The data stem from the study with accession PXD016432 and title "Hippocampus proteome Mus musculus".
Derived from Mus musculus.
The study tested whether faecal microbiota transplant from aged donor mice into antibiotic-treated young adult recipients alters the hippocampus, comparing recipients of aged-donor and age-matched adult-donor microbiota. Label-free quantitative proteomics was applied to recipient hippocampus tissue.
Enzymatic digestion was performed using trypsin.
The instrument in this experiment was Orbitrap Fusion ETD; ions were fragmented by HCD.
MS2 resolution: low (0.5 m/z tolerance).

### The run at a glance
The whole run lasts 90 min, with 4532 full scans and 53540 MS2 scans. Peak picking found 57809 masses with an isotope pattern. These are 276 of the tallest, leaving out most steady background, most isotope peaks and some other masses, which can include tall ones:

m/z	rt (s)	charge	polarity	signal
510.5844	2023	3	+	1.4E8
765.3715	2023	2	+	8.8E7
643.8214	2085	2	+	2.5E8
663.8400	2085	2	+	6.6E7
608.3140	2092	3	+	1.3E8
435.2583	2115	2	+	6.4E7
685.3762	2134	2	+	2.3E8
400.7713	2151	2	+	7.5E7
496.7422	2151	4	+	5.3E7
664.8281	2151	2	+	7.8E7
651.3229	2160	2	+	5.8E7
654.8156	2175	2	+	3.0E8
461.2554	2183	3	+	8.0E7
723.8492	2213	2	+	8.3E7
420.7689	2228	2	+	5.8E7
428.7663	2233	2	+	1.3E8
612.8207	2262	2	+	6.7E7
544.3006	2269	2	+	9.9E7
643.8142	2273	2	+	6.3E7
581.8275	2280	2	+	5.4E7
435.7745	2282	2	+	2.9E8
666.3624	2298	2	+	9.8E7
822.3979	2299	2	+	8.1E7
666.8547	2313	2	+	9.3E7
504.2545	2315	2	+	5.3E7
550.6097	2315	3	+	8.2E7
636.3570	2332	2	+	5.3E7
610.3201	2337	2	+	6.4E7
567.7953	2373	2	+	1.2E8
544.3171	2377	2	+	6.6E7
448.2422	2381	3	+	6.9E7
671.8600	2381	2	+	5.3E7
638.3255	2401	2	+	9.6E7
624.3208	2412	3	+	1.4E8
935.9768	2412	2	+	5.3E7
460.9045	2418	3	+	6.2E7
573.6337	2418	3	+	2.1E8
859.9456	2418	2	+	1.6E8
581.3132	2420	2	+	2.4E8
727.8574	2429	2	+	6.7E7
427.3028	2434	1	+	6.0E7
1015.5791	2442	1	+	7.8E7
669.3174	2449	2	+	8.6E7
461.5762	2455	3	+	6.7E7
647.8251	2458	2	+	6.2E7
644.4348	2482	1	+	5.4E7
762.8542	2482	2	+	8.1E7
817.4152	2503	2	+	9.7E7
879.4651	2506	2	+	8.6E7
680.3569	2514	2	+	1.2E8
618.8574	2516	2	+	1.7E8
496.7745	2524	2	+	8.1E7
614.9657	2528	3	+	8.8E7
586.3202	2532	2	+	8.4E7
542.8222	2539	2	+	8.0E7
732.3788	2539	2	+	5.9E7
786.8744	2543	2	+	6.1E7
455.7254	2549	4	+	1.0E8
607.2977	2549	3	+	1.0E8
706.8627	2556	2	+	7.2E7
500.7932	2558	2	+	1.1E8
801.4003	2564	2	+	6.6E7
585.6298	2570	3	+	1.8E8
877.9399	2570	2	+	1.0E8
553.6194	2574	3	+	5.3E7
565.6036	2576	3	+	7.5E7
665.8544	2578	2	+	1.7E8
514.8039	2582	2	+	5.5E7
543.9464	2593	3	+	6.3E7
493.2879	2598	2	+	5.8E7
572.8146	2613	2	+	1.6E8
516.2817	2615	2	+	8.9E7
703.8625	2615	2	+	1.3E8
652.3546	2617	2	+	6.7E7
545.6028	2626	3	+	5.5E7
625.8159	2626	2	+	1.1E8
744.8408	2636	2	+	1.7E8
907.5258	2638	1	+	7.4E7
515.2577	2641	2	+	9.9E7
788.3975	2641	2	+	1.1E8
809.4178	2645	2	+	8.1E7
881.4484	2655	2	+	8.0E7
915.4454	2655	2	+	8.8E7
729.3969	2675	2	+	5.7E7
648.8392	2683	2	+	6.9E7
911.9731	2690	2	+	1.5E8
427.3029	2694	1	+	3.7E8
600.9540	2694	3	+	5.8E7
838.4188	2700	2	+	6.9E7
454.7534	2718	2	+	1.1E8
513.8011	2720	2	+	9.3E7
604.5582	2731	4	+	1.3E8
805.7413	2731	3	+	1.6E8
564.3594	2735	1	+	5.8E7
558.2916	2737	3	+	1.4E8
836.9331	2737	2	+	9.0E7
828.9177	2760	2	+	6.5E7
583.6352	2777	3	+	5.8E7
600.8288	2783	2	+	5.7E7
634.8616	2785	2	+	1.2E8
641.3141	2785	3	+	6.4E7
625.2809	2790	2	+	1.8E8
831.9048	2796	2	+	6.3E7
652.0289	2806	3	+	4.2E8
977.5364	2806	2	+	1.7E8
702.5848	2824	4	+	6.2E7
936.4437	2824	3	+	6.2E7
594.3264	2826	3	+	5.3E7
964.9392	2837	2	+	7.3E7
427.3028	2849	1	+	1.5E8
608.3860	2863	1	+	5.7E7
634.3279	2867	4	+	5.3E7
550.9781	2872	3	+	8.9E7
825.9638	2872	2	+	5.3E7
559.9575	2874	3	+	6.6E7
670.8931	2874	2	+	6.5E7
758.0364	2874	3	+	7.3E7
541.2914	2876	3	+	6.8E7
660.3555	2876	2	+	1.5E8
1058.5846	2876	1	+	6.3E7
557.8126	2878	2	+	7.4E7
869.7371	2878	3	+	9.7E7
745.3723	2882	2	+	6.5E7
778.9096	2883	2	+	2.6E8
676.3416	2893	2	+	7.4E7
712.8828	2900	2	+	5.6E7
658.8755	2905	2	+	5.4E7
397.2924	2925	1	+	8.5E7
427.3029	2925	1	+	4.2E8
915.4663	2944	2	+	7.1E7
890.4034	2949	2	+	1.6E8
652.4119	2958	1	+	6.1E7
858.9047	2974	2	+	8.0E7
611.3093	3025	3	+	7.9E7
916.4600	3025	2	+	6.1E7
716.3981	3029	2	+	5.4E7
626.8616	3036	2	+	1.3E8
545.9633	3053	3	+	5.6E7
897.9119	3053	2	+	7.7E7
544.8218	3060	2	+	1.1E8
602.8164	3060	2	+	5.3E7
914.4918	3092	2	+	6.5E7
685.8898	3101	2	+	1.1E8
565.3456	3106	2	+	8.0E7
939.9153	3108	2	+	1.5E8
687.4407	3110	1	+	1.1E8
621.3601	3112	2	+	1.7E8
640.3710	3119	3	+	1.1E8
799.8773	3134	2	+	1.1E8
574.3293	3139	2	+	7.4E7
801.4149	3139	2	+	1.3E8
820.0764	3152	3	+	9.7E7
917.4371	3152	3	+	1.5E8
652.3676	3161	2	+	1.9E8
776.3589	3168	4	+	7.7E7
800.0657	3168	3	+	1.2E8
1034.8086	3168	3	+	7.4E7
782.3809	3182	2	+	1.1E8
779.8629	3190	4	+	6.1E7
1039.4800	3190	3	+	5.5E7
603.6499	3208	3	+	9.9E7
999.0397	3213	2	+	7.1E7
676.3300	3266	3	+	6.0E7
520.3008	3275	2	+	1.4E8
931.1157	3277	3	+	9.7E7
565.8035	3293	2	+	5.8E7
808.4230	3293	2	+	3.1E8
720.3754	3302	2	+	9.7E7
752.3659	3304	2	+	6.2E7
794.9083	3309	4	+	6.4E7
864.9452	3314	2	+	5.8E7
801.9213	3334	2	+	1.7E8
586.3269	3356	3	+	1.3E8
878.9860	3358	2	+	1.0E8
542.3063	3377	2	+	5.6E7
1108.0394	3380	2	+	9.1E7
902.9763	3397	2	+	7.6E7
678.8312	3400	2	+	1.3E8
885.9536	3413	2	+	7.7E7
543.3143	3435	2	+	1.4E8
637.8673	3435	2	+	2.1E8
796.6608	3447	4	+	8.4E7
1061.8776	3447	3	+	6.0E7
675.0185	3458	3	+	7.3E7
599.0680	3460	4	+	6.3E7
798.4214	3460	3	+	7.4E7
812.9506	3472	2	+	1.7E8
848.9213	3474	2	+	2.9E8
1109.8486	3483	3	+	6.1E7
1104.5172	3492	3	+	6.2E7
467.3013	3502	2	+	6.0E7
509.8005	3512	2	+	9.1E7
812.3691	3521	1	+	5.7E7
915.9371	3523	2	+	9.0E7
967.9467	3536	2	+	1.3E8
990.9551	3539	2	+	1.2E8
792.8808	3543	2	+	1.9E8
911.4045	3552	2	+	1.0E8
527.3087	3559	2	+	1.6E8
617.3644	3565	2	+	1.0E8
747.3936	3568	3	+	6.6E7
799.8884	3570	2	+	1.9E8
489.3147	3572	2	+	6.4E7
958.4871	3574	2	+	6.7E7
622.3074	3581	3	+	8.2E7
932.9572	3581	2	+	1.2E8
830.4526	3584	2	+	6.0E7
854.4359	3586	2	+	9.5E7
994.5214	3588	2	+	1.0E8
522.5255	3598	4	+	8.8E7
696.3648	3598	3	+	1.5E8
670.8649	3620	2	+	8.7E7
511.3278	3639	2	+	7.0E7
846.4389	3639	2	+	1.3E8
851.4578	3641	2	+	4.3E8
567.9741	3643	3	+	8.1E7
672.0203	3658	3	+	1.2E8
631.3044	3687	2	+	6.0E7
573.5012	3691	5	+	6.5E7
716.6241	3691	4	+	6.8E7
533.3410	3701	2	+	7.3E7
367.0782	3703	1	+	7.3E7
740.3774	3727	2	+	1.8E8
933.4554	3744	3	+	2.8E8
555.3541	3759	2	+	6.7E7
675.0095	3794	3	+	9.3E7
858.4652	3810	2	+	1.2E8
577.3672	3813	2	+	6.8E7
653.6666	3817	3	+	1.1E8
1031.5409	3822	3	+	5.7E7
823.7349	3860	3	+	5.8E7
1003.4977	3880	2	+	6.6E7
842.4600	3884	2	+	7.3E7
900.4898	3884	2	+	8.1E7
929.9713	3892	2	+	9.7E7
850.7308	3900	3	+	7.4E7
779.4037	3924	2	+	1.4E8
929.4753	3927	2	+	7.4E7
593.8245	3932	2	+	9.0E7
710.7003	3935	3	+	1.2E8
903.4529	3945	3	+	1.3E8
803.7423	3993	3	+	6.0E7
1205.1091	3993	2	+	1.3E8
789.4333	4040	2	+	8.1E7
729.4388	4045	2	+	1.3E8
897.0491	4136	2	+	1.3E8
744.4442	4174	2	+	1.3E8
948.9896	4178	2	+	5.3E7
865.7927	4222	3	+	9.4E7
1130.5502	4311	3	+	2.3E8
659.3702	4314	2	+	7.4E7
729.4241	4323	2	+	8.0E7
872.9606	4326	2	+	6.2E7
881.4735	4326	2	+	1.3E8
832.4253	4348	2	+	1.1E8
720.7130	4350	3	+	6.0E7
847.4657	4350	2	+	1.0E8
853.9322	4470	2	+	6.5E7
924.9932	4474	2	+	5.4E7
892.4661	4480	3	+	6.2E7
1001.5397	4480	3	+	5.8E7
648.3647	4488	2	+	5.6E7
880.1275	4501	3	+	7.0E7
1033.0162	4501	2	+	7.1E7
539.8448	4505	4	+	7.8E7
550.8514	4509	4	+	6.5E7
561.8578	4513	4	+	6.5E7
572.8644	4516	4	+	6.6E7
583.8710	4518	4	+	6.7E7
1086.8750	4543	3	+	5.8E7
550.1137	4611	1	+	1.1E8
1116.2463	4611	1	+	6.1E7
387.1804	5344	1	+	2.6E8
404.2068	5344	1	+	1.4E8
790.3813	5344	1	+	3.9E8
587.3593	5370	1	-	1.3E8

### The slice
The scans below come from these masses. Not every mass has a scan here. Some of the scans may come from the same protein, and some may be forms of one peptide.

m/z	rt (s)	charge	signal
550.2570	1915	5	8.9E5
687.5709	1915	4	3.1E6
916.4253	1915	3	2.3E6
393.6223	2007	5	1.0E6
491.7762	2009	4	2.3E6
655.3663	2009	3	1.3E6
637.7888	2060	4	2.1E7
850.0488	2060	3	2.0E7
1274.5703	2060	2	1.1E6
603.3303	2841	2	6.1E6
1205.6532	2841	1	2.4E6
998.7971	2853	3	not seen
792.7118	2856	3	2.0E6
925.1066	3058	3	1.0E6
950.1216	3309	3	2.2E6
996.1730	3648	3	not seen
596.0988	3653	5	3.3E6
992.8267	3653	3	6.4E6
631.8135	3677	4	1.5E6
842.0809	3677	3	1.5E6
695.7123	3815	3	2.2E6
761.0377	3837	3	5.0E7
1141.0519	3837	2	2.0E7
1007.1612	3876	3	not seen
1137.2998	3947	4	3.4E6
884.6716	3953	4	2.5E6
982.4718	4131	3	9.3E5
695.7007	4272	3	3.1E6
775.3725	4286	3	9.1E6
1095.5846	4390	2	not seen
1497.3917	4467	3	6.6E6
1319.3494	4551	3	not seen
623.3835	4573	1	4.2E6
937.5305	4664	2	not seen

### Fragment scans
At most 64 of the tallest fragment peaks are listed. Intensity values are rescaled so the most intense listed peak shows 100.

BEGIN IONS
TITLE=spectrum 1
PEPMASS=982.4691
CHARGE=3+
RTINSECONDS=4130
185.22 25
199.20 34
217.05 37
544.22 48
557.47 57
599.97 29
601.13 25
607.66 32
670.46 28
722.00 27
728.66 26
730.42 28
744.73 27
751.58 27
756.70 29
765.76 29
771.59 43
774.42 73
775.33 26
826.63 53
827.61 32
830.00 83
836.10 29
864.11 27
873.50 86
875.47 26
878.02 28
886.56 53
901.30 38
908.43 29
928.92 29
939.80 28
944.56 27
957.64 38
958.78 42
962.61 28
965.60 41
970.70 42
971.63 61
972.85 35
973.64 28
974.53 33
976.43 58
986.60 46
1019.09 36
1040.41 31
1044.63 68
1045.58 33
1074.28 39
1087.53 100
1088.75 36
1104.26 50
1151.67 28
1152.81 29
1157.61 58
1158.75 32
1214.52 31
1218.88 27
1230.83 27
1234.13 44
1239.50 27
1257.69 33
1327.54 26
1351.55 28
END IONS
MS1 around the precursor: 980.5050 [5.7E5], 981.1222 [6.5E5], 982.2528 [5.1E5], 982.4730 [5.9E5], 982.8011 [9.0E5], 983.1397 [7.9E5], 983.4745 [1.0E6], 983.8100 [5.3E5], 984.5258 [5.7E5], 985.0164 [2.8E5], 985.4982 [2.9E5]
Call: MLSSC[Carbamidomethyl]C[Carbamidomethyl]KMTDIMTEGITIVEDINKR [0.99]
Source protein: Syntaxin-binding protein 1 (Stxbp1, O08599)
Labelled peaks:
y(6) 774.42
y(7) 873.50
y(8) 986.60
y(9) 1087.53
y(11) 1257.69
y(13)^2+ 744.73
y(17)^2+ 974.53
y(18)^2+ 1040.41
y(19)^2+ 1104.26
y(23)^2+ 1351.55
y(23)^3+ 901.30
b(10) 1214.52
b(10)^2+ 607.66
b(11) 1327.54
b(14)-18^2+ 836.10
a(2) 217.05
p-18^3+ 976.43
y(6) isotope 775.33

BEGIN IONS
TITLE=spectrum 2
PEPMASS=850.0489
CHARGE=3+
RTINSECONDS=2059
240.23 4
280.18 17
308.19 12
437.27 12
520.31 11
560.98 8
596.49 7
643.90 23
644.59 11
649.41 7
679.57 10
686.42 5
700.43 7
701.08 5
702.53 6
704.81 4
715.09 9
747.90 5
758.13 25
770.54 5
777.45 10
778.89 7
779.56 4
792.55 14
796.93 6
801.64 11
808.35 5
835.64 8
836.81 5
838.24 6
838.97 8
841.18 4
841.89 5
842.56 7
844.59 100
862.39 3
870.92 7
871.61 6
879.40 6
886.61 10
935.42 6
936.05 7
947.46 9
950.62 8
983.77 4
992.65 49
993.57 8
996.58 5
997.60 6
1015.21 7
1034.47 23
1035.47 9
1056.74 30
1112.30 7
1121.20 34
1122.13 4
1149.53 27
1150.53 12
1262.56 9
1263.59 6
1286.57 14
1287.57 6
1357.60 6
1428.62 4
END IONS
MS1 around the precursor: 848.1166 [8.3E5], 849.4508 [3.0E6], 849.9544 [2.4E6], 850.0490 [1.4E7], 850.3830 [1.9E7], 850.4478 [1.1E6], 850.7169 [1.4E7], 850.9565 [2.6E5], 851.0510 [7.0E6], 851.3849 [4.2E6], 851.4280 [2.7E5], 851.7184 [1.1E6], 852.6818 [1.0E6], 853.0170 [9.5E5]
Call: C[Carbamidomethyl]FEKNEAIQAAHDSVAQEGQC[Carbamidomethyl]R [0.99]
Source protein: Ubiquitin carboxyl-terminal hydrolase isozyme L1 (Uchl1, Q9R0P9)
Labelled peaks:
y(4) 520.31
y(5) 649.41
y(6) 777.45
y(8) 947.46
y(9) 1034.47
y(10) 1149.53
y(11) 1286.57
y(11)^2+ 643.90
y(12) 1357.60
y(12)^2+ 679.57
y(13) 1428.62
y(13)^2+ 715.09
y(14)^2+ 778.89
y(15)^2+ 835.64
y(16)^2+ 870.92
y(17)^2+ 935.42
y(19)^2+ 1056.74
y(20)^2+ 1121.20
y(20)^3+ 747.90
y(21)^3+ 796.93
b(2) 308.19
b(3) 437.27
b(6) 808.35
b(7) 879.40
b(9)^2+ 560.98
b(10)^2+ 596.49
b(11) 1262.56
b(12)^2+ 700.43
b(13)^2+ 758.13
b(14)^2+ 801.64
b(16)^2+ 886.61
b(17)^2+ 950.62
b(18)^2+ 1015.21
a(2) 280.18
y(18)^2+ or b(8) 992.65
y(9) isotope 1035.47
y(10) isotope 1150.53
b(11) isotope 1263.59
y(11) isotope 1287.57

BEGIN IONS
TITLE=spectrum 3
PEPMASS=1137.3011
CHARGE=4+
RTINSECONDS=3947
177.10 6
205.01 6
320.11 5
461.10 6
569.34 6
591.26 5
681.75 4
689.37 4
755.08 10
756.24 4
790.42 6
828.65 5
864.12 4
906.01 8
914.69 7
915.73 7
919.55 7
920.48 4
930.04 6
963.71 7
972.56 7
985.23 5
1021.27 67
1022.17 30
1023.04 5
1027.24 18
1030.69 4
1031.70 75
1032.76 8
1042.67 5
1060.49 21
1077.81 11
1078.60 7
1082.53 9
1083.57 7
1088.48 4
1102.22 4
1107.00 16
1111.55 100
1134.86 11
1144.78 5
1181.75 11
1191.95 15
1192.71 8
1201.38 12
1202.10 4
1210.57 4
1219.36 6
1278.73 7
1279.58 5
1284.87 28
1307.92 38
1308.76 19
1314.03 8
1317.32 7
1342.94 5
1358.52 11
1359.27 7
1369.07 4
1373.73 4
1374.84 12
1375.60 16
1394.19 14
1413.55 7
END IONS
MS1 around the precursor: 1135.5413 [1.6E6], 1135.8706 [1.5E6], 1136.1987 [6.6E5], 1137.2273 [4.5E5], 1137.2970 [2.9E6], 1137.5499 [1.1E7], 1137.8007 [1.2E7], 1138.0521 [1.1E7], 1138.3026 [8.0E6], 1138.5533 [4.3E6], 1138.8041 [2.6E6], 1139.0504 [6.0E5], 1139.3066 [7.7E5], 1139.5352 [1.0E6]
Call: none found

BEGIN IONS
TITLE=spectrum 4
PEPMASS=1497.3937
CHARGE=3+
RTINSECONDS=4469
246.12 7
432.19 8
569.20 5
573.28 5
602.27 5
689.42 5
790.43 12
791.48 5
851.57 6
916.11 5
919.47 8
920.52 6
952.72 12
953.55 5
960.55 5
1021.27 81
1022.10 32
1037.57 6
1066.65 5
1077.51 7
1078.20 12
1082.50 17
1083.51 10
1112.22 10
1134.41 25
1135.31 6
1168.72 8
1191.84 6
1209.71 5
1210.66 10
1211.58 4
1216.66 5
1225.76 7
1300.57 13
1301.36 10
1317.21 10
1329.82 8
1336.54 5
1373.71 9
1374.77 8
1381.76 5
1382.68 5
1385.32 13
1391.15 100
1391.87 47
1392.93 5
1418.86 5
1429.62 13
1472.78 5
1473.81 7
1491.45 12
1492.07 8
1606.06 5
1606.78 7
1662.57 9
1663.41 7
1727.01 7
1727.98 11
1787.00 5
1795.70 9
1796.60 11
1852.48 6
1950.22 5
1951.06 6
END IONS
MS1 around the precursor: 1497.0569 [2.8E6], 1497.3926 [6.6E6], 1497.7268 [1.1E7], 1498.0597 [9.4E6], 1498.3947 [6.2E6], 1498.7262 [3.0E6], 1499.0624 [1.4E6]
Call: GFDPSSPVLHELTFQAMSYDLLPIENDVYKYETSGIGEAR as its M+1 isotope [0.50] / GFDPSSPVLHELTFQAMSYDLLPIEN[Deamidated]DVYKYETSGIGEAR [0.20]
Source protein: Syntaxin-binding protein 1 (Stxbp1, O08599), if the peptide is right
Labelled peaks, assuming the first:
y(2) 246.12
y(4) 432.19
y(6) 602.27
y(7) 689.42
y(8) 790.43
y(9) 919.47
y(10) 1082.50
y(11) 1210.66
y(12) 1373.71
y(13) 1472.78
y(15)^2+ 851.57
y(18)^2+ 1021.27
y(19)^2+ 1077.51
y(20)^2+ 1134.41
y(21)^2+ 1191.84
y(28)^2+ 1606.06
y(29)^2+ 1662.57
y(31)^2+ 1795.70
y(34)^2+ 1950.22
y(34)^3+ 1300.57
y(37)^3+ 1391.15
b(10) 1037.57
b(20)^2+ 1112.22
b(21)^2+ 1168.72
b(6)-18 573.28
p-18^3+ 1491.45
y(8) isotope 791.48
y(9) isotope 920.52
y(10) isotope 1083.51
y(11) isotope 1211.58
y(12) isotope 1374.77

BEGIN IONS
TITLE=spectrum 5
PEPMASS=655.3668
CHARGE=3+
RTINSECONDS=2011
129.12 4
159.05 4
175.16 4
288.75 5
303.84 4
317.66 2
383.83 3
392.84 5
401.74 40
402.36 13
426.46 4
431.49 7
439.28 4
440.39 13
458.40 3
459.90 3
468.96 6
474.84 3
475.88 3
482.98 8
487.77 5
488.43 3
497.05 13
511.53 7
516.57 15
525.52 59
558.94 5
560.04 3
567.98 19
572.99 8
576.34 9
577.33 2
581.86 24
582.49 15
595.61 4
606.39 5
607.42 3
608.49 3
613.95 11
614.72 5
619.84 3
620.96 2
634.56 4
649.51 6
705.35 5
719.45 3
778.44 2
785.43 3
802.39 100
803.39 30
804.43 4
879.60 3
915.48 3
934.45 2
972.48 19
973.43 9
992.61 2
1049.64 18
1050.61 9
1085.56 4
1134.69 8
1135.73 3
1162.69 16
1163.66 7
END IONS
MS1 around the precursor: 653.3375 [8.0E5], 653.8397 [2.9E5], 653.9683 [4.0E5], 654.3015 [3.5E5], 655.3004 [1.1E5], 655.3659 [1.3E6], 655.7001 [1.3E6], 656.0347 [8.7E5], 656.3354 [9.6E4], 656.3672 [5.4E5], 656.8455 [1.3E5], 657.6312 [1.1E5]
Call: RKHVLSGTLGIPEHTYR [0.98]
Source protein: Thy-1 membrane glycoprotein (Thy1, P01831)
Labelled peaks:
y(1) 175.16
y(3) 439.28
y(4) 576.34
y(4)^2+ 288.75
y(5) 705.35
y(6) 802.39
y(6)^2+ 401.74
y(7) 915.48
y(8) 972.48
y(9) 1085.56
b(5) 634.56
b(7) 778.44
b(8) 879.60
b(8)^2+ 440.39
b(9) 992.61
b(9)^2+ 497.05
b(10) 1049.64
b(10)^2+ 525.52
b(11) 1162.69
b(11)^2+ 581.86
b(10)-18^2+ 516.57
a(1) 129.12
a(5) 606.39
y(4) isotope 577.33
y(6) isotope 803.39
y(8) isotope 973.43
b(10) isotope 1050.61
b(11) isotope 1163.66

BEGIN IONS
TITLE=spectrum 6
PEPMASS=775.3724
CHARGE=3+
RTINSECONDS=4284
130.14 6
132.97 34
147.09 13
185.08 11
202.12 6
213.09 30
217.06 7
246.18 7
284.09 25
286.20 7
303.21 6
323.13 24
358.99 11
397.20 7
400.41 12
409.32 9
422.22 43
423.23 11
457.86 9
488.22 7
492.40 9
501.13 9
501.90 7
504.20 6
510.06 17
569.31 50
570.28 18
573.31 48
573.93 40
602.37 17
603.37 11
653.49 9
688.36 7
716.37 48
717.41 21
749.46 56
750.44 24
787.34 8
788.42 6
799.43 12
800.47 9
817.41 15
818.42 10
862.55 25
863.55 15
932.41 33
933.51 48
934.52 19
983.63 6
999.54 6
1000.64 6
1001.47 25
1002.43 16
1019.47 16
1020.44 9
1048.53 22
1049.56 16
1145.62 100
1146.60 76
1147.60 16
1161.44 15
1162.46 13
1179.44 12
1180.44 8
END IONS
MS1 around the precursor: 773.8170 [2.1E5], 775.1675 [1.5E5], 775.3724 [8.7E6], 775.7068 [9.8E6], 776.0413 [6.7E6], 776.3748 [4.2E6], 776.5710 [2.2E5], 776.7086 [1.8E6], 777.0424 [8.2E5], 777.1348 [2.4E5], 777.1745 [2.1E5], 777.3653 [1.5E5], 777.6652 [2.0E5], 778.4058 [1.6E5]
Call: [Carbamyl]-AAHVFFTDSC[Carbamidomethyl]PDALFNELVK [0.75]
Source protein: Syntaxin-binding protein 1 (Stxbp1, O08599), if the peptide is right
Labelled peaks:
y(1) 147.09
y(2) 246.18
y(4) 488.22
y(5) 602.37
y(6) 749.46
y(7) 862.55
y(8) 933.51
y(9) 1048.53
y(10) 1145.62
y(10)^2+ 573.31
y(11)^2+ 653.49
b(3) 323.13
b(4) 422.22
b(5) 569.31
b(6) 716.37
b(6)^2+ 358.99
b(7) 817.41
b(7)^2+ 409.32
b(8) 932.41
b(9) 1019.47
b(10) 1179.44
b(17)^2+ 983.63
y(1)-17 130.14
b(7)-18 799.43
b(10)-18 1161.44
y(17)^2+ or b(9)-18 1001.47
b(4) isotope 423.23
b(5) isotope 570.28
b(6) isotope 717.41
y(6) isotope 750.44
b(7) isotope 818.42
y(7) isotope 863.55
y(8) isotope 934.52
b(9) isotope 1020.44
y(9) isotope 1049.56
y(10) isotope 1146.60
b(10)-18 isotope 1162.46
b(10) isotope 1180.44

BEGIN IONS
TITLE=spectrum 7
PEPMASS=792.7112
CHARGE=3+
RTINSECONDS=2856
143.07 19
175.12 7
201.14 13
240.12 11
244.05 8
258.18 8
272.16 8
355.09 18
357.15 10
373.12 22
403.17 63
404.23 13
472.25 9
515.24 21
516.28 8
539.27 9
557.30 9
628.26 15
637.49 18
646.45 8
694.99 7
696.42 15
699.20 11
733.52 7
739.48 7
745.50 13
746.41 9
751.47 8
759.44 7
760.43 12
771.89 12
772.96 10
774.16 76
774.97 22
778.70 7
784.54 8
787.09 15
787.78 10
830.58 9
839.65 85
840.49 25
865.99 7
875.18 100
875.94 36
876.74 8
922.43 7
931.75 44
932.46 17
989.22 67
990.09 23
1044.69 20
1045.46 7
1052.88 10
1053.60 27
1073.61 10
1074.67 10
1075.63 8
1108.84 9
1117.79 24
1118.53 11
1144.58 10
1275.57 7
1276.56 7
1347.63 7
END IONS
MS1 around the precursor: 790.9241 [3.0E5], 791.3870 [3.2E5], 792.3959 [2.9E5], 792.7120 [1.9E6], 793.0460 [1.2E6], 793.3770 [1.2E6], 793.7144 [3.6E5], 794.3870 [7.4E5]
Call: [Carbamyl]-VEQDLAMGTDAEGEKIKDPMR [0.85]
Source protein: Syntaxin-binding protein 1 (Stxbp1, O08599)
Labelled peaks:
y(1) 175.12
y(3) 403.17
y(5) 646.45
y(6) 759.44
y(9) 1073.61
y(11)^2+ 637.49
y(12)^2+ 694.99
y(14)^2+ 774.16
y(15)^2+ 839.65
y(16)^2+ 875.18
y(17)^2+ 931.75
y(18)^2+ 989.22
y(19)^2+ 1052.88
y(20)^2+ 1117.79
b(1) 143.07
b(2) 272.16
b(4) 515.24
b(6) 699.20
y(17)-18^2+ 922.43
y(20)-18^3+ 739.48
a(2) 244.05
b(5) or y(5)-18 628.26
y(15)-18^2+ or b(7) 830.58
p-18^3+ 787.09
y(3) isotope 404.23
b(4) isotope 516.28

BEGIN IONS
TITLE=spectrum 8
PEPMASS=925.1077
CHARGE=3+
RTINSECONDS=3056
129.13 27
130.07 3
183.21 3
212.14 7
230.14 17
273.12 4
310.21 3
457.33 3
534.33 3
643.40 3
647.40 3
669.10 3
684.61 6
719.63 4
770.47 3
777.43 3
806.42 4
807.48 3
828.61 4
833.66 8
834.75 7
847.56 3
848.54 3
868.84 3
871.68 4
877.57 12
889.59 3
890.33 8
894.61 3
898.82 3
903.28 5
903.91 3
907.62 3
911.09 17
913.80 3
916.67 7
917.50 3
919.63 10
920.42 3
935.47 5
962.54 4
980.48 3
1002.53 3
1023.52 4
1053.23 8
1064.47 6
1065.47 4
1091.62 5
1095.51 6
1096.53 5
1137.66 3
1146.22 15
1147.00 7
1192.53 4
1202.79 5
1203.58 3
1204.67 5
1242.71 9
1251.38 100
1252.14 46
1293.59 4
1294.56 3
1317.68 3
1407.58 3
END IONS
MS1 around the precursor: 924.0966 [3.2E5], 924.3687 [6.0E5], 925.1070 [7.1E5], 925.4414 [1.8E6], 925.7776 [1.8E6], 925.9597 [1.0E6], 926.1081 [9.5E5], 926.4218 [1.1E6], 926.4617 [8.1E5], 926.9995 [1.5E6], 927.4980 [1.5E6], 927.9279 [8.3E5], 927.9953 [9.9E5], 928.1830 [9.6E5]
Call: [Carbamyl]-TKPIWTRNPDDITQEEYGEFYK [0.50] / TK[Carbamyl]PIWTRNPDDITQEEYGEFYK [0.25]
Source protein: Heat shock protein HSP 90-beta (Hsp90ab1, P11499), if the peptide is right
Labelled peaks, assuming the first:
y(2) 310.21
y(3) 457.33
y(5) 643.40
y(6) 806.42
y(7) 935.47
y(8) 1064.47
y(9) 1192.53
y(10) 1293.59
y(10)^2+ 647.40
y(16)^2+ 1002.53
y(17)^2+ 1053.23
y(18)^2+ 1146.22
y(19)^2+ 1202.79
y(20)^2+ 1251.38
y(21)^3+ 877.57
b(2) 273.12
b(6) 770.47
b(9) 1137.66
b(11)^2+ 684.61
y(1)-18 129.13
b(8)-17 1023.52
b(15)-18^2+ 911.09
y(8) isotope 1065.47
y(10) isotope 1294.56

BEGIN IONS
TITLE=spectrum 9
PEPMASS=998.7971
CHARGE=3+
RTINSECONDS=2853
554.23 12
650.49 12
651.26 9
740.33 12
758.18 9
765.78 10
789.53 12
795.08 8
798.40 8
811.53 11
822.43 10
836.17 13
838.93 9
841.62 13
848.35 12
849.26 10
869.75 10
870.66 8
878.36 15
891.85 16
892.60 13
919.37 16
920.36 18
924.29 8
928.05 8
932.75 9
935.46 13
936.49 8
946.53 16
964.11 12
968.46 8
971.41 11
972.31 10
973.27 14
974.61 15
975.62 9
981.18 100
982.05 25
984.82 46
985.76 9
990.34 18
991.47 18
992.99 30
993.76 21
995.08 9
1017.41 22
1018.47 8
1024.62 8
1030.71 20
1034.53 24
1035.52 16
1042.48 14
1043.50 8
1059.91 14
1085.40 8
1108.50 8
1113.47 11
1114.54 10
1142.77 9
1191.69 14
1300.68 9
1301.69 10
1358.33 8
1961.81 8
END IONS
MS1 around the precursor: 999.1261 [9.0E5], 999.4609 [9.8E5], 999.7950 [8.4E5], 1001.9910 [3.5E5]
Call: [Carbamyl]-HVNGQDQIVPGLYAC[Carbamidomethyl]GEAAC[Carbamidomethyl]ASVHGANR [0.70]
Source protein: Succinate dehydrogenase [ubiquinone] flavoprotein subunit, mitochondrial (Sdha, Q8K2B3), if the peptide is right
Labelled peaks:
y(5) 554.23
y(7) 740.33
y(8) 811.53
y(9) 971.41
y(10) 1042.48
y(11) 1113.47
y(13)^2+ 650.49
y(15)^2+ 765.78
y(19)^2+ 981.18
y(20)^2+ 1030.71
y(26)^2+ 1358.33
b(7) 822.43
b(8) 935.46
b(9) 1034.53
b(12) 1301.69
b(15)^2+ 848.35
b(9)-17 1017.41
p-18^3+ 992.99
b(8) isotope 936.49
b(9)-17 isotope 1018.47
b(9) isotope 1035.52
y(10) isotope 1043.50

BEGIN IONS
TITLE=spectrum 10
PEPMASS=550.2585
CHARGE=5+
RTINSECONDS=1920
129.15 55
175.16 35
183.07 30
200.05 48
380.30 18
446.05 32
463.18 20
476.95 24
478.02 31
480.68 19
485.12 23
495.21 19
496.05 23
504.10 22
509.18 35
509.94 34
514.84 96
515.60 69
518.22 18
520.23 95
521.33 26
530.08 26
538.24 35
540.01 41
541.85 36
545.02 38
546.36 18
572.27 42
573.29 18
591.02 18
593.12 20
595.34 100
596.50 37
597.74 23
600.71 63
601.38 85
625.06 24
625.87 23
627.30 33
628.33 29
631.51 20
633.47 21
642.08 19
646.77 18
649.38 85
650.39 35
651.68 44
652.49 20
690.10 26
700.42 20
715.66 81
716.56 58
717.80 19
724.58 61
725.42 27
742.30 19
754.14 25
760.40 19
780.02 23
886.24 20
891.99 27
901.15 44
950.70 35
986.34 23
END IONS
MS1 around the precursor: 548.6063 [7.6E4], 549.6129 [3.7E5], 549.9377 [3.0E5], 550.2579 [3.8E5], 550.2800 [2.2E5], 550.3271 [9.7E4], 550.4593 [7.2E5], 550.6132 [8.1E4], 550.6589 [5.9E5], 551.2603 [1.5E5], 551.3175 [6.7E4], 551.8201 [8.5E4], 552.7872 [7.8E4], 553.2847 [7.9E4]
Against scan 2, the neutral mass is about 199.13 Da heavier. The peaks in common include scan 2's y(4) and y(5). Shifted by that mass, divided by the ion's charge: that scan's b(14)^2+ to 901.15 (b(16)^2+ here), b(16)^2+ to 986.34 (b(18)^2+ here).
Call: AKC[Carbamidomethyl]FEKNEAIQAAHDSVAQEGQC[Carbamidomethyl]R [0.99]
Source protein: Ubiquitin carboxyl-terminal hydrolase isozyme L1 (Uchl1, Q9R0P9)
Labelled peaks:
y(1) 175.16
y(3) 463.18
y(4) 520.23
y(5) 649.38
b(2) 200.05
b(9)^2+ 540.01
b(15)^3+ 572.27
b(16)^2+ 901.15
b(17)^2+ 950.70
b(18)^2+ 986.34
y(6)-17 760.40
b(2)-17 183.07
b(16)-18^2+ 891.99
y(4) isotope 521.33
y(5) isotope 650.39

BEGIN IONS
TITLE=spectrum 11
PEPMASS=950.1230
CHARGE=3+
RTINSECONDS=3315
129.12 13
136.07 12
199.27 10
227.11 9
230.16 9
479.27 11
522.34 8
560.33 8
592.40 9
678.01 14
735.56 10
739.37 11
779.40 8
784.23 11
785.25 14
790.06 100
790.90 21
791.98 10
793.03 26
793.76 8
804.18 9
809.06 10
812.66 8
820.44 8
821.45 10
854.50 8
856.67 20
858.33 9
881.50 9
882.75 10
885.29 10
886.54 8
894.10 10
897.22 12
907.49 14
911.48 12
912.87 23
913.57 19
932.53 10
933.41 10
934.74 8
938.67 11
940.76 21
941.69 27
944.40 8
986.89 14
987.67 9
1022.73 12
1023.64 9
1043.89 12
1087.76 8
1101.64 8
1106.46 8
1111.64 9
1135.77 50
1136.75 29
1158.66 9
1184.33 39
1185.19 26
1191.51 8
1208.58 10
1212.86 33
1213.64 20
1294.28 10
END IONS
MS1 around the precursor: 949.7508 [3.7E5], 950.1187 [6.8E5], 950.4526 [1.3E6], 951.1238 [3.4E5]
Call: H[Carbamidomethyl]TGPGILSMANAGPNTNGSQFFIC[Carbamidomethyl]TAK [0.20] / [Carbamidomethyl]-HTGPGILSMANAGPNTNGSQFFIC[Carbamidomethyl]TAK [0.15]
Source protein: Peptidyl-prolyl cis-trans isomerase A (Ppia, P17742), if the peptide is right
Labelled peaks, assuming the first:
y(4) 479.27
y(5) 592.40
y(6) 739.37
y(7) 886.54
y(9) 1101.64
y(10) 1158.66
y(14)^2+ 793.03
y(15)^2+ 821.45
b(8) 820.44
b(10) 1022.73
p-18^3+ 944.40
b(10) isotope 1023.64

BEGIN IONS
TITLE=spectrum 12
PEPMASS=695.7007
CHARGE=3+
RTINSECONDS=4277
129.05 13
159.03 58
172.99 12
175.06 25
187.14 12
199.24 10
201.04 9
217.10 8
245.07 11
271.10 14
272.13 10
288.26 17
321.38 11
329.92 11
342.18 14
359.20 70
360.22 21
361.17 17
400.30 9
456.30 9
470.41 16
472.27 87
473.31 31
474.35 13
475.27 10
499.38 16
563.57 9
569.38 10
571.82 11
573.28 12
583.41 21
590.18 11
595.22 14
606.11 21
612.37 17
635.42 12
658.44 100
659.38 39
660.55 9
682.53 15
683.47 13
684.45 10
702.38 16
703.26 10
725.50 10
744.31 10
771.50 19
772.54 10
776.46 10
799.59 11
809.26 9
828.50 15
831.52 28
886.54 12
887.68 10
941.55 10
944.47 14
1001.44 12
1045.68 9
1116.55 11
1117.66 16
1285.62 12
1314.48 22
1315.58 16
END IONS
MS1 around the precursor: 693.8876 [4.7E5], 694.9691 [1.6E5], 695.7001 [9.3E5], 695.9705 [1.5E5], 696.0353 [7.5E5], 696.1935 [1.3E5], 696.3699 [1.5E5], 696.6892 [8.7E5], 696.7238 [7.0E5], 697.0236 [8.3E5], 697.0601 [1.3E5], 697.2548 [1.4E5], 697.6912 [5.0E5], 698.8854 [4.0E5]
Call: [Carbamyl]-VKEVLLDEDDDLWIALR [0.75] / VK[Carbamyl]EVLLDEDDDLWIALR [0.10]
Source protein: Syntaxin-binding protein 1 (Stxbp1, O08599)
Labelled peaks, assuming the first:
y(1) 175.06
y(2) 288.26
y(3) 359.20
y(4) 472.27
y(5) 658.44
y(5)^2+ 329.92
y(6) 771.50
y(7) 886.54
y(8) 1001.44
y(9) 1116.55
b(2) 271.10
b(3) 400.30
b(4) 499.38
b(5) 612.37
b(6) 725.50
b(11) 1314.48
y(3)-17 342.18
W immonium 159.03
y(3) isotope 360.22
y(4) isotope 473.31
y(5) isotope 659.38
y(6) isotope 772.54
b(11) isotope 1315.58

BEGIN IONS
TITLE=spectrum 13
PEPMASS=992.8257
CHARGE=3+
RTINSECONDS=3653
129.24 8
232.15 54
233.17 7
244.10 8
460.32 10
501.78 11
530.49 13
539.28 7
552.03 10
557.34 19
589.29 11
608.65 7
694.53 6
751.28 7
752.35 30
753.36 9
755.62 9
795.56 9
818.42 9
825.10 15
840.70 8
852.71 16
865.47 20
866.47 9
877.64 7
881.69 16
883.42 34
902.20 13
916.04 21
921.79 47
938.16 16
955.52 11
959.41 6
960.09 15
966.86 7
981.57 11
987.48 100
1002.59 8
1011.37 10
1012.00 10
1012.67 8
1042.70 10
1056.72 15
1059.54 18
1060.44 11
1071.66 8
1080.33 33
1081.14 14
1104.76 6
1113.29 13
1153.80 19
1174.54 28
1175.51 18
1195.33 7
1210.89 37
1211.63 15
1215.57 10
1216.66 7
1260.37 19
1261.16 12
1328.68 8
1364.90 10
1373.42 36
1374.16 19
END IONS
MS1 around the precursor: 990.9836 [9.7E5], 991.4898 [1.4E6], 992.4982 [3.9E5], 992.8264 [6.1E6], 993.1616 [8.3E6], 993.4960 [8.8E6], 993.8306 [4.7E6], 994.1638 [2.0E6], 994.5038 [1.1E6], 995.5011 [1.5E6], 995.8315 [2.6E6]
Call: VDDKVNFHFILFNNVDGHLYELDGR [0.99]
Source protein: Ubiquitin carboxyl-terminal hydrolase isozyme L1 (Uchl1, Q9R0P9)
Labelled peaks:
y(2) 232.15
y(4) 460.32
y(5) 589.29
y(6) 752.35
y(7) 865.47
y(8) 1002.59
y(8)^2+ 501.78
y(9) 1059.54
y(9)^2+ 530.49
y(10) 1174.54
y(12)^2+ 694.53
y(13)^2+ 751.28
y(14)^2+ 825.10
y(15)^2+ 881.69
y(16)^2+ 938.16
y(17)^2+ 1011.37
y(18)^2+ 1080.33
y(19)^2+ 1153.80
y(20)^2+ 1210.89
y(21)^2+ 1260.37
y(21)^3+ 840.70
y(22)^3+ 883.42
y(23)^3+ 921.79
b(5) 557.34
b(7) 818.42
b(8) 955.52
b(9)^2+ 552.03
b(10) 1215.57
b(10)^2+ 608.65
b(11) 1328.68
b(13)^2+ 795.56
b(14)^2+ 852.71
b(15)^2+ 902.20
b(16)^2+ 959.41
b(18)^2+ 1056.72
b(19)^2+ 1113.29
b(23)^2+ 1373.42
b(5)-18 539.28
y(6) isotope 753.36
y(7) isotope 866.47
y(9) isotope 1060.44
y(10) isotope 1175.51
b(10) isotope 1216.66

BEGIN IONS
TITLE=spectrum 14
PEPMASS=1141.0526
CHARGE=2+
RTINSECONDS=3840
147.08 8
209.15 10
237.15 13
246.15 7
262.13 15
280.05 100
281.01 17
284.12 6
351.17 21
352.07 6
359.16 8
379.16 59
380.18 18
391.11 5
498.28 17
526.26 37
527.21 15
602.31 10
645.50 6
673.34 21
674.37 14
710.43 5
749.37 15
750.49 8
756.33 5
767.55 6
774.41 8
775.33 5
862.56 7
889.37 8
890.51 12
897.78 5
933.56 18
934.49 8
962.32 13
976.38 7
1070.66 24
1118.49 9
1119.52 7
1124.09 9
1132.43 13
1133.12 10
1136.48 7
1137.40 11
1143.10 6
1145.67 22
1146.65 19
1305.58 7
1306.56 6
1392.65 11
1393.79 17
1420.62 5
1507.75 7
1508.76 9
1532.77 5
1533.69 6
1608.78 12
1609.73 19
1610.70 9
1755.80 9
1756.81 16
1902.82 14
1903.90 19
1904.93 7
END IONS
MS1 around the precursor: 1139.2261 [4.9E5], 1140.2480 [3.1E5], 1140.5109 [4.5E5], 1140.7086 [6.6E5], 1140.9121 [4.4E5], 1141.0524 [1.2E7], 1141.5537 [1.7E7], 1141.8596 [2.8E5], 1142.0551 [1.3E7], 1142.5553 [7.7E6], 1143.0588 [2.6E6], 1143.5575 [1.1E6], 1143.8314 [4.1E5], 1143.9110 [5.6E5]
Call: AAHVFFTDSC[Carbamidomethyl]PDALFNELVK [0.99]
Source protein: Syntaxin-binding protein 1 (Stxbp1, O08599)
Labelled peaks:
y(1) 147.08
y(2) 246.15
y(3) 359.16
y(5) 602.31
y(6) 749.37
y(7) 862.56
y(8) 933.56
y(10) 1145.67
y(11) 1305.58
y(12) 1392.65
y(13) 1507.75
y(14) 1608.78
y(15) 1755.80
y(16) 1902.82
b(3) 280.05
b(4) 379.16
b(5) 526.26
b(6) 673.34
b(7) 774.41
b(8) 889.37
b(9) 976.38
b(10) 1136.48
b(13)^2+ 710.43
b(14) 1532.77
b(3)-18 262.13
b(7)-18 756.33
b(10)-18 1118.49
a(4) 351.17
a(5) 498.28
b(4) isotope 380.18
b(5) isotope 527.21
y(6) isotope 750.49
b(7) isotope 775.33
y(8) isotope 934.49
b(10)-18 isotope 1119.52
y(10) isotope 1146.65
y(11) isotope 1306.56
y(16) isotope 1903.90

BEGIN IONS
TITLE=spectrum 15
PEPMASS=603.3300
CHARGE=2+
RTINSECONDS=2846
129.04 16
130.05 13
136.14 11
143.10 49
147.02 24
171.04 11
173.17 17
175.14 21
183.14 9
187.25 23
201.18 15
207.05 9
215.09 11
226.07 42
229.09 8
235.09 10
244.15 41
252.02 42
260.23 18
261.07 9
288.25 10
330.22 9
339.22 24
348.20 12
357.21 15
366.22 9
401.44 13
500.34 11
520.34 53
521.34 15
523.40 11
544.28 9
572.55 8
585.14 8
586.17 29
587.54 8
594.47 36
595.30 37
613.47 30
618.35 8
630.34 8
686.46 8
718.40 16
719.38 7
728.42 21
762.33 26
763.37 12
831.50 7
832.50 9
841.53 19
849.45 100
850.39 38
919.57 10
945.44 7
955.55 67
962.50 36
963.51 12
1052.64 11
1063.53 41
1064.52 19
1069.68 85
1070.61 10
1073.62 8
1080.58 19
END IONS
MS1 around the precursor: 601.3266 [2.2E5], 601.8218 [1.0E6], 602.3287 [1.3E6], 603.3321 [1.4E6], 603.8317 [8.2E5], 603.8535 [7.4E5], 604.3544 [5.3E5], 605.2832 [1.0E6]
Call: [Carbamyl]-VTLSNQPYIK [0.85]
Source protein: Thy-1 membrane glycoprotein (Thy1, P01831)
Labelled peaks:
y(1) 147.02
y(2) 260.23
y(4) 520.34
y(6) 762.33
y(7) 849.45
y(8) 962.50
y(9) 1063.53
b(1) 143.10
b(2) 244.15
b(3) 357.21
b(6) 686.46
y(1)-18 129.04
y(5)-18 630.34
y(7)-18 831.50
y(8)-17 945.44
b(2)-18 226.07
b(3)-18 339.22
p-18^2+ 594.47
p-17^2+ 595.30
Y immonium 136.14
y(4) isotope 521.34
y(6) isotope 763.37
y(7) isotope 850.39
y(8) isotope 963.51
y(9) isotope 1064.52

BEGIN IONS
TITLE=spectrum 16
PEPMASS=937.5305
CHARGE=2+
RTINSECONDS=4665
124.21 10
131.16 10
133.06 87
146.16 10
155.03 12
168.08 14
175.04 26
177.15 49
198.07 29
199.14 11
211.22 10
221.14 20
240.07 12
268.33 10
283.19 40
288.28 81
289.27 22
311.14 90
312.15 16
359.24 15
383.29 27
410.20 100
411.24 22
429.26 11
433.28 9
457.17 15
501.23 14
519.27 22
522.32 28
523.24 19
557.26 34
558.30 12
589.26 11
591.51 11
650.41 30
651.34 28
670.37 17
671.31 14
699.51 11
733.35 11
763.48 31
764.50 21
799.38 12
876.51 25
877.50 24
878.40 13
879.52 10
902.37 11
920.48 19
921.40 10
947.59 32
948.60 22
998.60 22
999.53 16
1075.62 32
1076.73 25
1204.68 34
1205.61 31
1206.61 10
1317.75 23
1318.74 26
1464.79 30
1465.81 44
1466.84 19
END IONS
Call: [Carbamyl]-GPLVFLEQALIQYALR [0.90]
Source protein: Serine--tRNA ligase, cytoplasmic (Sars1, P26638)
Labelled peaks:
y(1) 175.04
y(2) 288.28
y(3) 359.24
y(4) 522.32
y(5) 650.41
y(6) 763.48
y(7) 876.51
y(8) 947.59
y(9) 1075.62
y(10) 1204.68
y(11) 1317.75
y(12) 1464.79
b(2) 198.07
b(3) 311.14
b(4) 410.20
b(5) 557.26
b(6) 670.37
b(7) 799.38
b(9) 998.60
a(3) 283.19
b(4) isotope 411.24
b(5) isotope 558.30
y(8) isotope 948.60
b(9) isotope 999.53
y(9) isotope 1076.73
y(10) isotope 1205.61

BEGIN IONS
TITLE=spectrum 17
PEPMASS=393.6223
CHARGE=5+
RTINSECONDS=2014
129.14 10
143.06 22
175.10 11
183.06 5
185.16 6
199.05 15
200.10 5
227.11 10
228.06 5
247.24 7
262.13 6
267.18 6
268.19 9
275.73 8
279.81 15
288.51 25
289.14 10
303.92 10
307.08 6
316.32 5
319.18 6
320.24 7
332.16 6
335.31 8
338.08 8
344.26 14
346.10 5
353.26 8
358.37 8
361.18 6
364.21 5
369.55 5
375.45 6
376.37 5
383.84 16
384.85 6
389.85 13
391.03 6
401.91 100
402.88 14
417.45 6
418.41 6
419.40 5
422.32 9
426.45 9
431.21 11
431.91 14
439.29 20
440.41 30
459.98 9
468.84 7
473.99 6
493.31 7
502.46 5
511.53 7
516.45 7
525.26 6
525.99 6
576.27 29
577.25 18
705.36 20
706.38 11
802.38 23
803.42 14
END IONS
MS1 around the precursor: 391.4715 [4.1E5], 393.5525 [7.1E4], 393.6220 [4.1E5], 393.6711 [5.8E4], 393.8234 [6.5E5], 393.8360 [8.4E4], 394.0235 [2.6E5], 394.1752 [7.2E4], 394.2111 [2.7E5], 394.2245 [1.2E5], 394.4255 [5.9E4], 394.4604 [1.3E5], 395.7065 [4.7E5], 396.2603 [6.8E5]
The same neutral mass as scan 5, at another charge and at about the same time. The peaks in common include scan 5's b(8)^2+, y(1), y(3), y(4), y(5), y(6) and y(6)^2+.
Call: RKHVLSGTLGIPEHTYR [0.99]
Source protein: Thy-1 membrane glycoprotein (Thy1, P01831)
Labelled peaks:
y(1) 175.10
y(2) 338.08
y(3) 439.29
y(4) 576.27
y(5) 705.36
y(6) 802.38
y(6)^2+ 401.91
b(2)^2+ 143.06
b(3) 422.32
b(6)^2+ 361.18
b(7)^2+ 389.85
b(8)^2+ 440.41
b(2)-18 267.18
b(2)-17 268.19
b(8)-18^2+ 431.21
a(1) 129.14
a(4) 493.31
y(5) isotope 706.38
y(6) isotope 803.42

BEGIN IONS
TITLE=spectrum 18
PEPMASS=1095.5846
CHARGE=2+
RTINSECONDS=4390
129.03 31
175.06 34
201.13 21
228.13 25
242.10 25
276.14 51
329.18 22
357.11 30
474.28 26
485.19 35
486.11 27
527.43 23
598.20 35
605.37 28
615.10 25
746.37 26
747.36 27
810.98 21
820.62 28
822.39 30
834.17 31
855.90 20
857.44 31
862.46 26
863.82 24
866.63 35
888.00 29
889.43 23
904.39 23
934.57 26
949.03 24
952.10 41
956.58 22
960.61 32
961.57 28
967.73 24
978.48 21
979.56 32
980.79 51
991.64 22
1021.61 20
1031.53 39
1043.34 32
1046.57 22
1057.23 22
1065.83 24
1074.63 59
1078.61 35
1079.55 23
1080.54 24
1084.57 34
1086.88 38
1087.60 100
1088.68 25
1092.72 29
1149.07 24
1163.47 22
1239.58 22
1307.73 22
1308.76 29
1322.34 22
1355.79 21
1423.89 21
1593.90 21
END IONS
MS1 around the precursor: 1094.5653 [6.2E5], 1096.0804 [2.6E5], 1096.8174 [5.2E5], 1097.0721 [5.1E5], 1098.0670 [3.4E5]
Call: [Carbamyl]-LAEQIATLC[Carbamidomethyl]ATLKEYPAVR [0.85]
Source protein: Syntaxin-binding protein 1 (Stxbp1, O08599)
Labelled peaks:
y(1) 175.06
y(5) 605.37
y(7) 862.46
y(11) 1307.73
b(2) 228.13
b(3) 357.11
b(4) 485.19
b(5) 598.20
b(9) 1043.34
a(1) 129.03
a(3) 329.18
p-18^2+ 1086.88

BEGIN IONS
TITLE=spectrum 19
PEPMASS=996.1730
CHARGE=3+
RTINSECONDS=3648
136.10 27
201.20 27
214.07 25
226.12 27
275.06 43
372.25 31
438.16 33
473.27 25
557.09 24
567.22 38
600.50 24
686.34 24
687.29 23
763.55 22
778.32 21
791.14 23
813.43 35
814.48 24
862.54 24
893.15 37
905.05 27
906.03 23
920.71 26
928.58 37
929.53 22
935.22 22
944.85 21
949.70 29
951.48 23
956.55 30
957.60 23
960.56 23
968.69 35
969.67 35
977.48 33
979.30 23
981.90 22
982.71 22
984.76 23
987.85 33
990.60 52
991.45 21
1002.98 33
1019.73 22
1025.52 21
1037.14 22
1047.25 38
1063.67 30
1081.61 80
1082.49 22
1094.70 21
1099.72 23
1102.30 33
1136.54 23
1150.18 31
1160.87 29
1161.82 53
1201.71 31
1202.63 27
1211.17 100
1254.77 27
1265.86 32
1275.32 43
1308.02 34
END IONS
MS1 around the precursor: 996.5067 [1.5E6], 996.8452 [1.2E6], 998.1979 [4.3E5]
Call: [Carbamyl]-C[Carbamidomethyl]AYEVTQANGKWEVLIGSTHILTPQK [0.30]
Source protein: Syntaxin-binding protein 1 (Stxbp1, O08599), if the peptide is right
Labelled peaks:
y(3) 372.25
y(4) 473.27
y(10) 1081.61
y(23)^2+ 1275.32
y(25)^3+ 928.58
b(2) 275.06
b(3) 438.16
b(4) 567.22
b(13)^2+ 791.14
b(17)^2+ 981.90
b(18)^2+ 1025.52
b(20)^3+ 763.55
b(23)^2+ 1308.02
y(24)^3+ or b(24)^3+ 905.05
Y immonium 136.10
y(10) isotope 1082.49

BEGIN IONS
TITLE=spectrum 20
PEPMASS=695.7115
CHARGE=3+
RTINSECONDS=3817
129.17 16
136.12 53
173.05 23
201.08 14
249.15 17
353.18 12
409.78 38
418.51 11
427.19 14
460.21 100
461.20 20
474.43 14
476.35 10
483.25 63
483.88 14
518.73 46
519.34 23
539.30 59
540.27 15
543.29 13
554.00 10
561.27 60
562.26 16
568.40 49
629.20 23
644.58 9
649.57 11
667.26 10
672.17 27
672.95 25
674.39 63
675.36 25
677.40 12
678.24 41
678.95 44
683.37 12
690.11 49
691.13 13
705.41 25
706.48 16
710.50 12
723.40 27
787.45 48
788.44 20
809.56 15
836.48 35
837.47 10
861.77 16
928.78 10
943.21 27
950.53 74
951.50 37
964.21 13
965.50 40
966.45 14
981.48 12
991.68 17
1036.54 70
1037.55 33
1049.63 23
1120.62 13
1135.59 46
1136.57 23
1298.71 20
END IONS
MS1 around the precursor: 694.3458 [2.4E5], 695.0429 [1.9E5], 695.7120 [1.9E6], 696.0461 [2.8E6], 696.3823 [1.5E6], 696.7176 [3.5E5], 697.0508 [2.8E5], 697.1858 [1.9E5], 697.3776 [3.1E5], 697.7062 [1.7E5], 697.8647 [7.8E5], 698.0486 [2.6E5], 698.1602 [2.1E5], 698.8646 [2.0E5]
Call: [Carbamyl]-REPLPSLEAVYLITPSEK [0.55]
Source protein: Syntaxin-binding protein 1 (Stxbp1, O08599), if the peptide is right
Labelled peaks:
y(4) 460.21
y(5) 561.27
y(6) 674.39
y(7) 787.45
y(8) 950.53
y(9) 1049.63
y(10) 1120.62
b(4) 539.30
b(6) 723.40
b(7) 836.48
b(8) 965.50
b(8)^2+ 483.25
b(9) 1036.54
b(9)^2+ 518.73
b(10) 1135.59
b(10)^2+ 568.40
b(11) 1298.71
y(1)-18 129.17
y(5)-18 543.29
b(6)-18 705.41
Y immonium 136.12
y(4) isotope 461.20
b(4) isotope 540.27
y(5) isotope 562.26
y(6) isotope 675.36
y(7) isotope 788.44
b(7) isotope 837.47
y(8) isotope 951.50
b(8) isotope 966.45
b(9) isotope 1037.55
b(10) isotope 1136.57

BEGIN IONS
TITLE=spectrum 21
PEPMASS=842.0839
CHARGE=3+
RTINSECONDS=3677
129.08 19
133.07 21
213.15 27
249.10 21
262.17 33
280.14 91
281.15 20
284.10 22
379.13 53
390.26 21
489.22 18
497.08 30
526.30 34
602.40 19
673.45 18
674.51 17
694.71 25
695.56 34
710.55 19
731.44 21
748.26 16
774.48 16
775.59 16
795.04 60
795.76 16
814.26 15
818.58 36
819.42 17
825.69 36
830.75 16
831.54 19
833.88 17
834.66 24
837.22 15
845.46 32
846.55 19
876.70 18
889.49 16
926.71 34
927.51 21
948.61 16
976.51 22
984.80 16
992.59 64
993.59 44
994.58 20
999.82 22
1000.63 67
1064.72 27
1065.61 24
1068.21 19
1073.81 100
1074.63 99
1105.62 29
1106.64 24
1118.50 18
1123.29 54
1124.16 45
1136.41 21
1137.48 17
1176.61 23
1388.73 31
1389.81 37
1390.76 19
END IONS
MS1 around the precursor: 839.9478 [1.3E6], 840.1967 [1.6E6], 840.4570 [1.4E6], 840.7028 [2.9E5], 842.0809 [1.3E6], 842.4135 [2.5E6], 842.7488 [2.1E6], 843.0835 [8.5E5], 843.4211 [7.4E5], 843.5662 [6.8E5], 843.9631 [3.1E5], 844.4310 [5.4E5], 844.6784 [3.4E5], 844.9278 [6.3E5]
Against scan 14, the neutral mass is about 243.14 Da heavier. Shared peaks include scan 14's b(4), b(5), b(6), b(7), b(8), b(9), b(10) and b(13)^2+. Shifted by that mass: that scan's y(1) to 390.26 (y(3) here), y(2) to 489.22 (y(4) here), y(3) to 602.40 (y(5) here), y(5) to 845.46 (y(7) here), y(6) to 992.59 (y(8) here).
Call: AAHVFFTDSC[Carbamidomethyl]PDALFNELVKSR [0.99]
Source protein: Syntaxin-binding protein 1 (Stxbp1, O08599)
Labelled peaks:
y(2) 262.17
y(3) 390.26
y(4) 489.22
y(5) 602.40
y(6) 731.44
y(7) 845.46
y(8) 992.59
y(9) 1105.62
y(10) 1176.61
y(12) 1388.73
y(12)^2+ 694.71
y(14)^2+ 818.58
y(16)^2+ 926.71
y(17)^2+ 999.82
y(18)^2+ 1073.81
y(19)^2+ 1123.29
y(20)^3+ 795.04
b(3) 280.14
b(4) 379.13
b(5) 526.30
b(6) 673.45
b(7) 774.48
b(8) 889.49
b(9) 976.51
b(10) 1136.41
b(13)^2+ 710.55
b(19)^2+ 1068.21
y(18)-18^2+ 1064.72
b(10)-18 1118.50
b(15)-18^2+ 831.54
y(7) isotope 846.55
y(8) isotope 993.59
y(9) isotope 1106.64
b(10) isotope 1137.48

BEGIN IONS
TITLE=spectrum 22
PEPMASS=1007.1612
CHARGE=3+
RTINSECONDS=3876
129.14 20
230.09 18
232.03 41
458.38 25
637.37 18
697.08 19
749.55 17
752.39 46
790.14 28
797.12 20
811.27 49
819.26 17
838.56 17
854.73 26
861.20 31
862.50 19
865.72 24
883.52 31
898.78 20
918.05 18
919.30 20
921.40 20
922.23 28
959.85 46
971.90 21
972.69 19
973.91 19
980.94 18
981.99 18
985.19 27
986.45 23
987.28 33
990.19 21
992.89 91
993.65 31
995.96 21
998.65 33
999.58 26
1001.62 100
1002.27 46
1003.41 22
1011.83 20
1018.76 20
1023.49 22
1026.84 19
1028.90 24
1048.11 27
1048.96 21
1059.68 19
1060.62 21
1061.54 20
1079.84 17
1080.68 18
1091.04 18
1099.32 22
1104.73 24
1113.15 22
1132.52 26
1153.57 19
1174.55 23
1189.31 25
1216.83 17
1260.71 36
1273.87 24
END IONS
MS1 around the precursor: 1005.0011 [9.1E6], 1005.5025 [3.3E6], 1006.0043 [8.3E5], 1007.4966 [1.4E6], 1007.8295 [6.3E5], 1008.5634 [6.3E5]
Call: unassigned

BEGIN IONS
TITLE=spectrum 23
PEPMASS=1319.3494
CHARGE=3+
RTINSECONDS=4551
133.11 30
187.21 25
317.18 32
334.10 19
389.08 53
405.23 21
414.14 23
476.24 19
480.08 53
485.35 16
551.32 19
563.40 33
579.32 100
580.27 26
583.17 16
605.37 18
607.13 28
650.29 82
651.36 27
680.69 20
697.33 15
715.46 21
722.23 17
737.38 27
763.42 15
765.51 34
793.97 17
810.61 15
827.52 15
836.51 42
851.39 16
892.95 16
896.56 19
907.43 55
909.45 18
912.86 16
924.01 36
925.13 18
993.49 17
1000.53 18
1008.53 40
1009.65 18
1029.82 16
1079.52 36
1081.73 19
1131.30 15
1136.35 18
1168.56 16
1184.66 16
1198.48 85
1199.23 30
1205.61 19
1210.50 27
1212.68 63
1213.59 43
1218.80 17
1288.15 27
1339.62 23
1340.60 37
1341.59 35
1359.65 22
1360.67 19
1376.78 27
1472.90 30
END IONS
Call: FADVLGLEEETLGSVPSPAC[Carbamidomethyl]ALLLLFPLTAQ[Deamidated]HENFR [0.30] / FADVLGLEEETLGSVPSPAC[Carbamidomethyl]ALLLLFPLTAQHEN[Deamidated]FR [0.15] / FADVLGLEEETLGSVPSPAC[Carbamidomethyl]ALLLLFPLTAQHENFR as its M+1 isotope [0.10]
Source protein: Ubiquitin carboxyl-terminal hydrolase isozyme L1 (Uchl1, Q9R0P9), if the peptide is right
Labelled peaks, assuming the first:
y(12)^2+ 737.38
y(21)^2+ 1198.48
y(25)^2+ 1376.78
b(3) 334.10
b(8)-18 827.52
a(4) 405.23

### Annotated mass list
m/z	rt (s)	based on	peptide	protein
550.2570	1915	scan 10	AKC[Carbamidomethyl]FEKNEAIQAAHDSVAQEGQC[Carbamidomethyl]R	Uchl1
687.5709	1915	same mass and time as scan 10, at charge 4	AKC[Carbamidomethyl]FEKNEAIQAAHDSVAQEGQC[Carbamidomethyl]R	Uchl1
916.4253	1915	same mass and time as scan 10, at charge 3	AKC[Carbamidomethyl]FEKNEAIQAAHDSVAQEGQC[Carbamidomethyl]R	Uchl1
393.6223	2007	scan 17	RKHVLSGTLGIPEHTYR	Thy1
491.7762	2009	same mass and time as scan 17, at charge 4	RKHVLSGTLGIPEHTYR	Thy1
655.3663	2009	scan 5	RKHVLSGTLGIPEHTYR	Thy1
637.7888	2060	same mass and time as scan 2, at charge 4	C[Carbamidomethyl]FEKNEAIQAAHDSVAQEGQC[Carbamidomethyl]R	Uchl1
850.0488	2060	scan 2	C[Carbamidomethyl]FEKNEAIQAAHDSVAQEGQC[Carbamidomethyl]R	Uchl1
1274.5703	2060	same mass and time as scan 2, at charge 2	C[Carbamidomethyl]FEKNEAIQAAHDSVAQEGQC[Carbamidomethyl]R	Uchl1
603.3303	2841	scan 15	[Carbamyl]-VTLSNQPYIK	Thy1
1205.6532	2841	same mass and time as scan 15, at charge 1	[Carbamyl]-VTLSNQPYIK	Thy1
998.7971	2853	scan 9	[Carbamyl]-HVNGQDQIVPGLYAC[Carbamidomethyl]GEAAC[Carbamidomethyl]ASVHGANR (uncertain)	Sdha, if the peptide is right
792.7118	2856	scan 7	[Carbamyl]-VEQDLAMGTDAEGEKIKDPMR	Stxbp1
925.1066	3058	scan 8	[Carbamyl]-TKPIWTRNPDDITQEEYGEFYK (only a guess)	Hsp90ab1, if the peptide is right
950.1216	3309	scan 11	H[Carbamidomethyl]TGPGILSMANAGPNTNGSQFFIC[Carbamidomethyl]TAK (only a guess)	Ppia, if the peptide is right
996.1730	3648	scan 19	[Carbamyl]-C[Carbamidomethyl]AYEVTQANGKWEVLIGSTHILTPQK (only a guess)	Stxbp1, if the peptide is right
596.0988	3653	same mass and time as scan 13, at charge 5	VDDKVNFHFILFNNVDGHLYELDGR	Uchl1
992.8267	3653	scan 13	VDDKVNFHFILFNNVDGHLYELDGR	Uchl1
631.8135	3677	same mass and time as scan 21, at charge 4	AAHVFFTDSC[Carbamidomethyl]PDALFNELVKSR	Stxbp1
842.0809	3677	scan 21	AAHVFFTDSC[Carbamidomethyl]PDALFNELVKSR	Stxbp1
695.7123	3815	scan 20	[Carbamyl]-REPLPSLEAVYLITPSEK (uncertain)	Stxbp1, if the peptide is right
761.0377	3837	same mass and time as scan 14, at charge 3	AAHVFFTDSC[Carbamidomethyl]PDALFNELVK	Stxbp1
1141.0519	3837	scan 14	AAHVFFTDSC[Carbamidomethyl]PDALFNELVK	Stxbp1
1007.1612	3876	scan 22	unknown	-
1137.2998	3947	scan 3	unknown	-
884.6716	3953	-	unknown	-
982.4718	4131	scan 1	MLSSC[Carbamidomethyl]C[Carbamidomethyl]KMTDIMTEGITIVEDINKR	Stxbp1
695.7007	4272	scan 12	[Carbamyl]-VKEVLLDEDDDLWIALR (site uncertain)	Stxbp1
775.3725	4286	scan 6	[Carbamyl]-AAHVFFTDSC[Carbamidomethyl]PDALFNELVK (uncertain)	Stxbp1, if the peptide is right
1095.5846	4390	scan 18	[Carbamyl]-LAEQIATLC[Carbamidomethyl]ATLKEYPAVR	Stxbp1
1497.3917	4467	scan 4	GFDPSSPVLHELTFQAMSYDLLPIENDVYKYETSGIGEAR as its M+1 isotope (uncertain)	Stxbp1, if the peptide is right
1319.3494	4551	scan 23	FADVLGLEEETLGSVPSPAC[Carbamidomethyl]ALLLLFPLTAQ[Deamidated]HENFR (only a guess)	Uchl1, if the peptide is right
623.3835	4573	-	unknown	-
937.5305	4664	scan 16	[Carbamyl]-GPLVFLEQALIQYALR	Sars1

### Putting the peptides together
- Scans 1, 7, 12, 14, 18 and 21: 6 peptides of Syntaxin-binding protein 1 (Stxbp1, O08599). These scans cover residues 40-64, 101-122, 172-190, 276-292 and 368-388 of its 594 residues. Scans 4, 6, 19 and 20 may belong here too.
- Scans 2, 10 and 13: 3 peptides of Ubiquitin carboxyl-terminal hydrolase isozyme L1 (Uchl1, Q9R0P9). These scans cover residues 130-178 of its 223 residues. Scan 23 may belong here too.
- Scans 5, 15 and 17: 2 peptides of Thy-1 membrane glycoprotein (Thy1, P01831). These scans cover residues 60-76 and 79-88 of its 162 residues.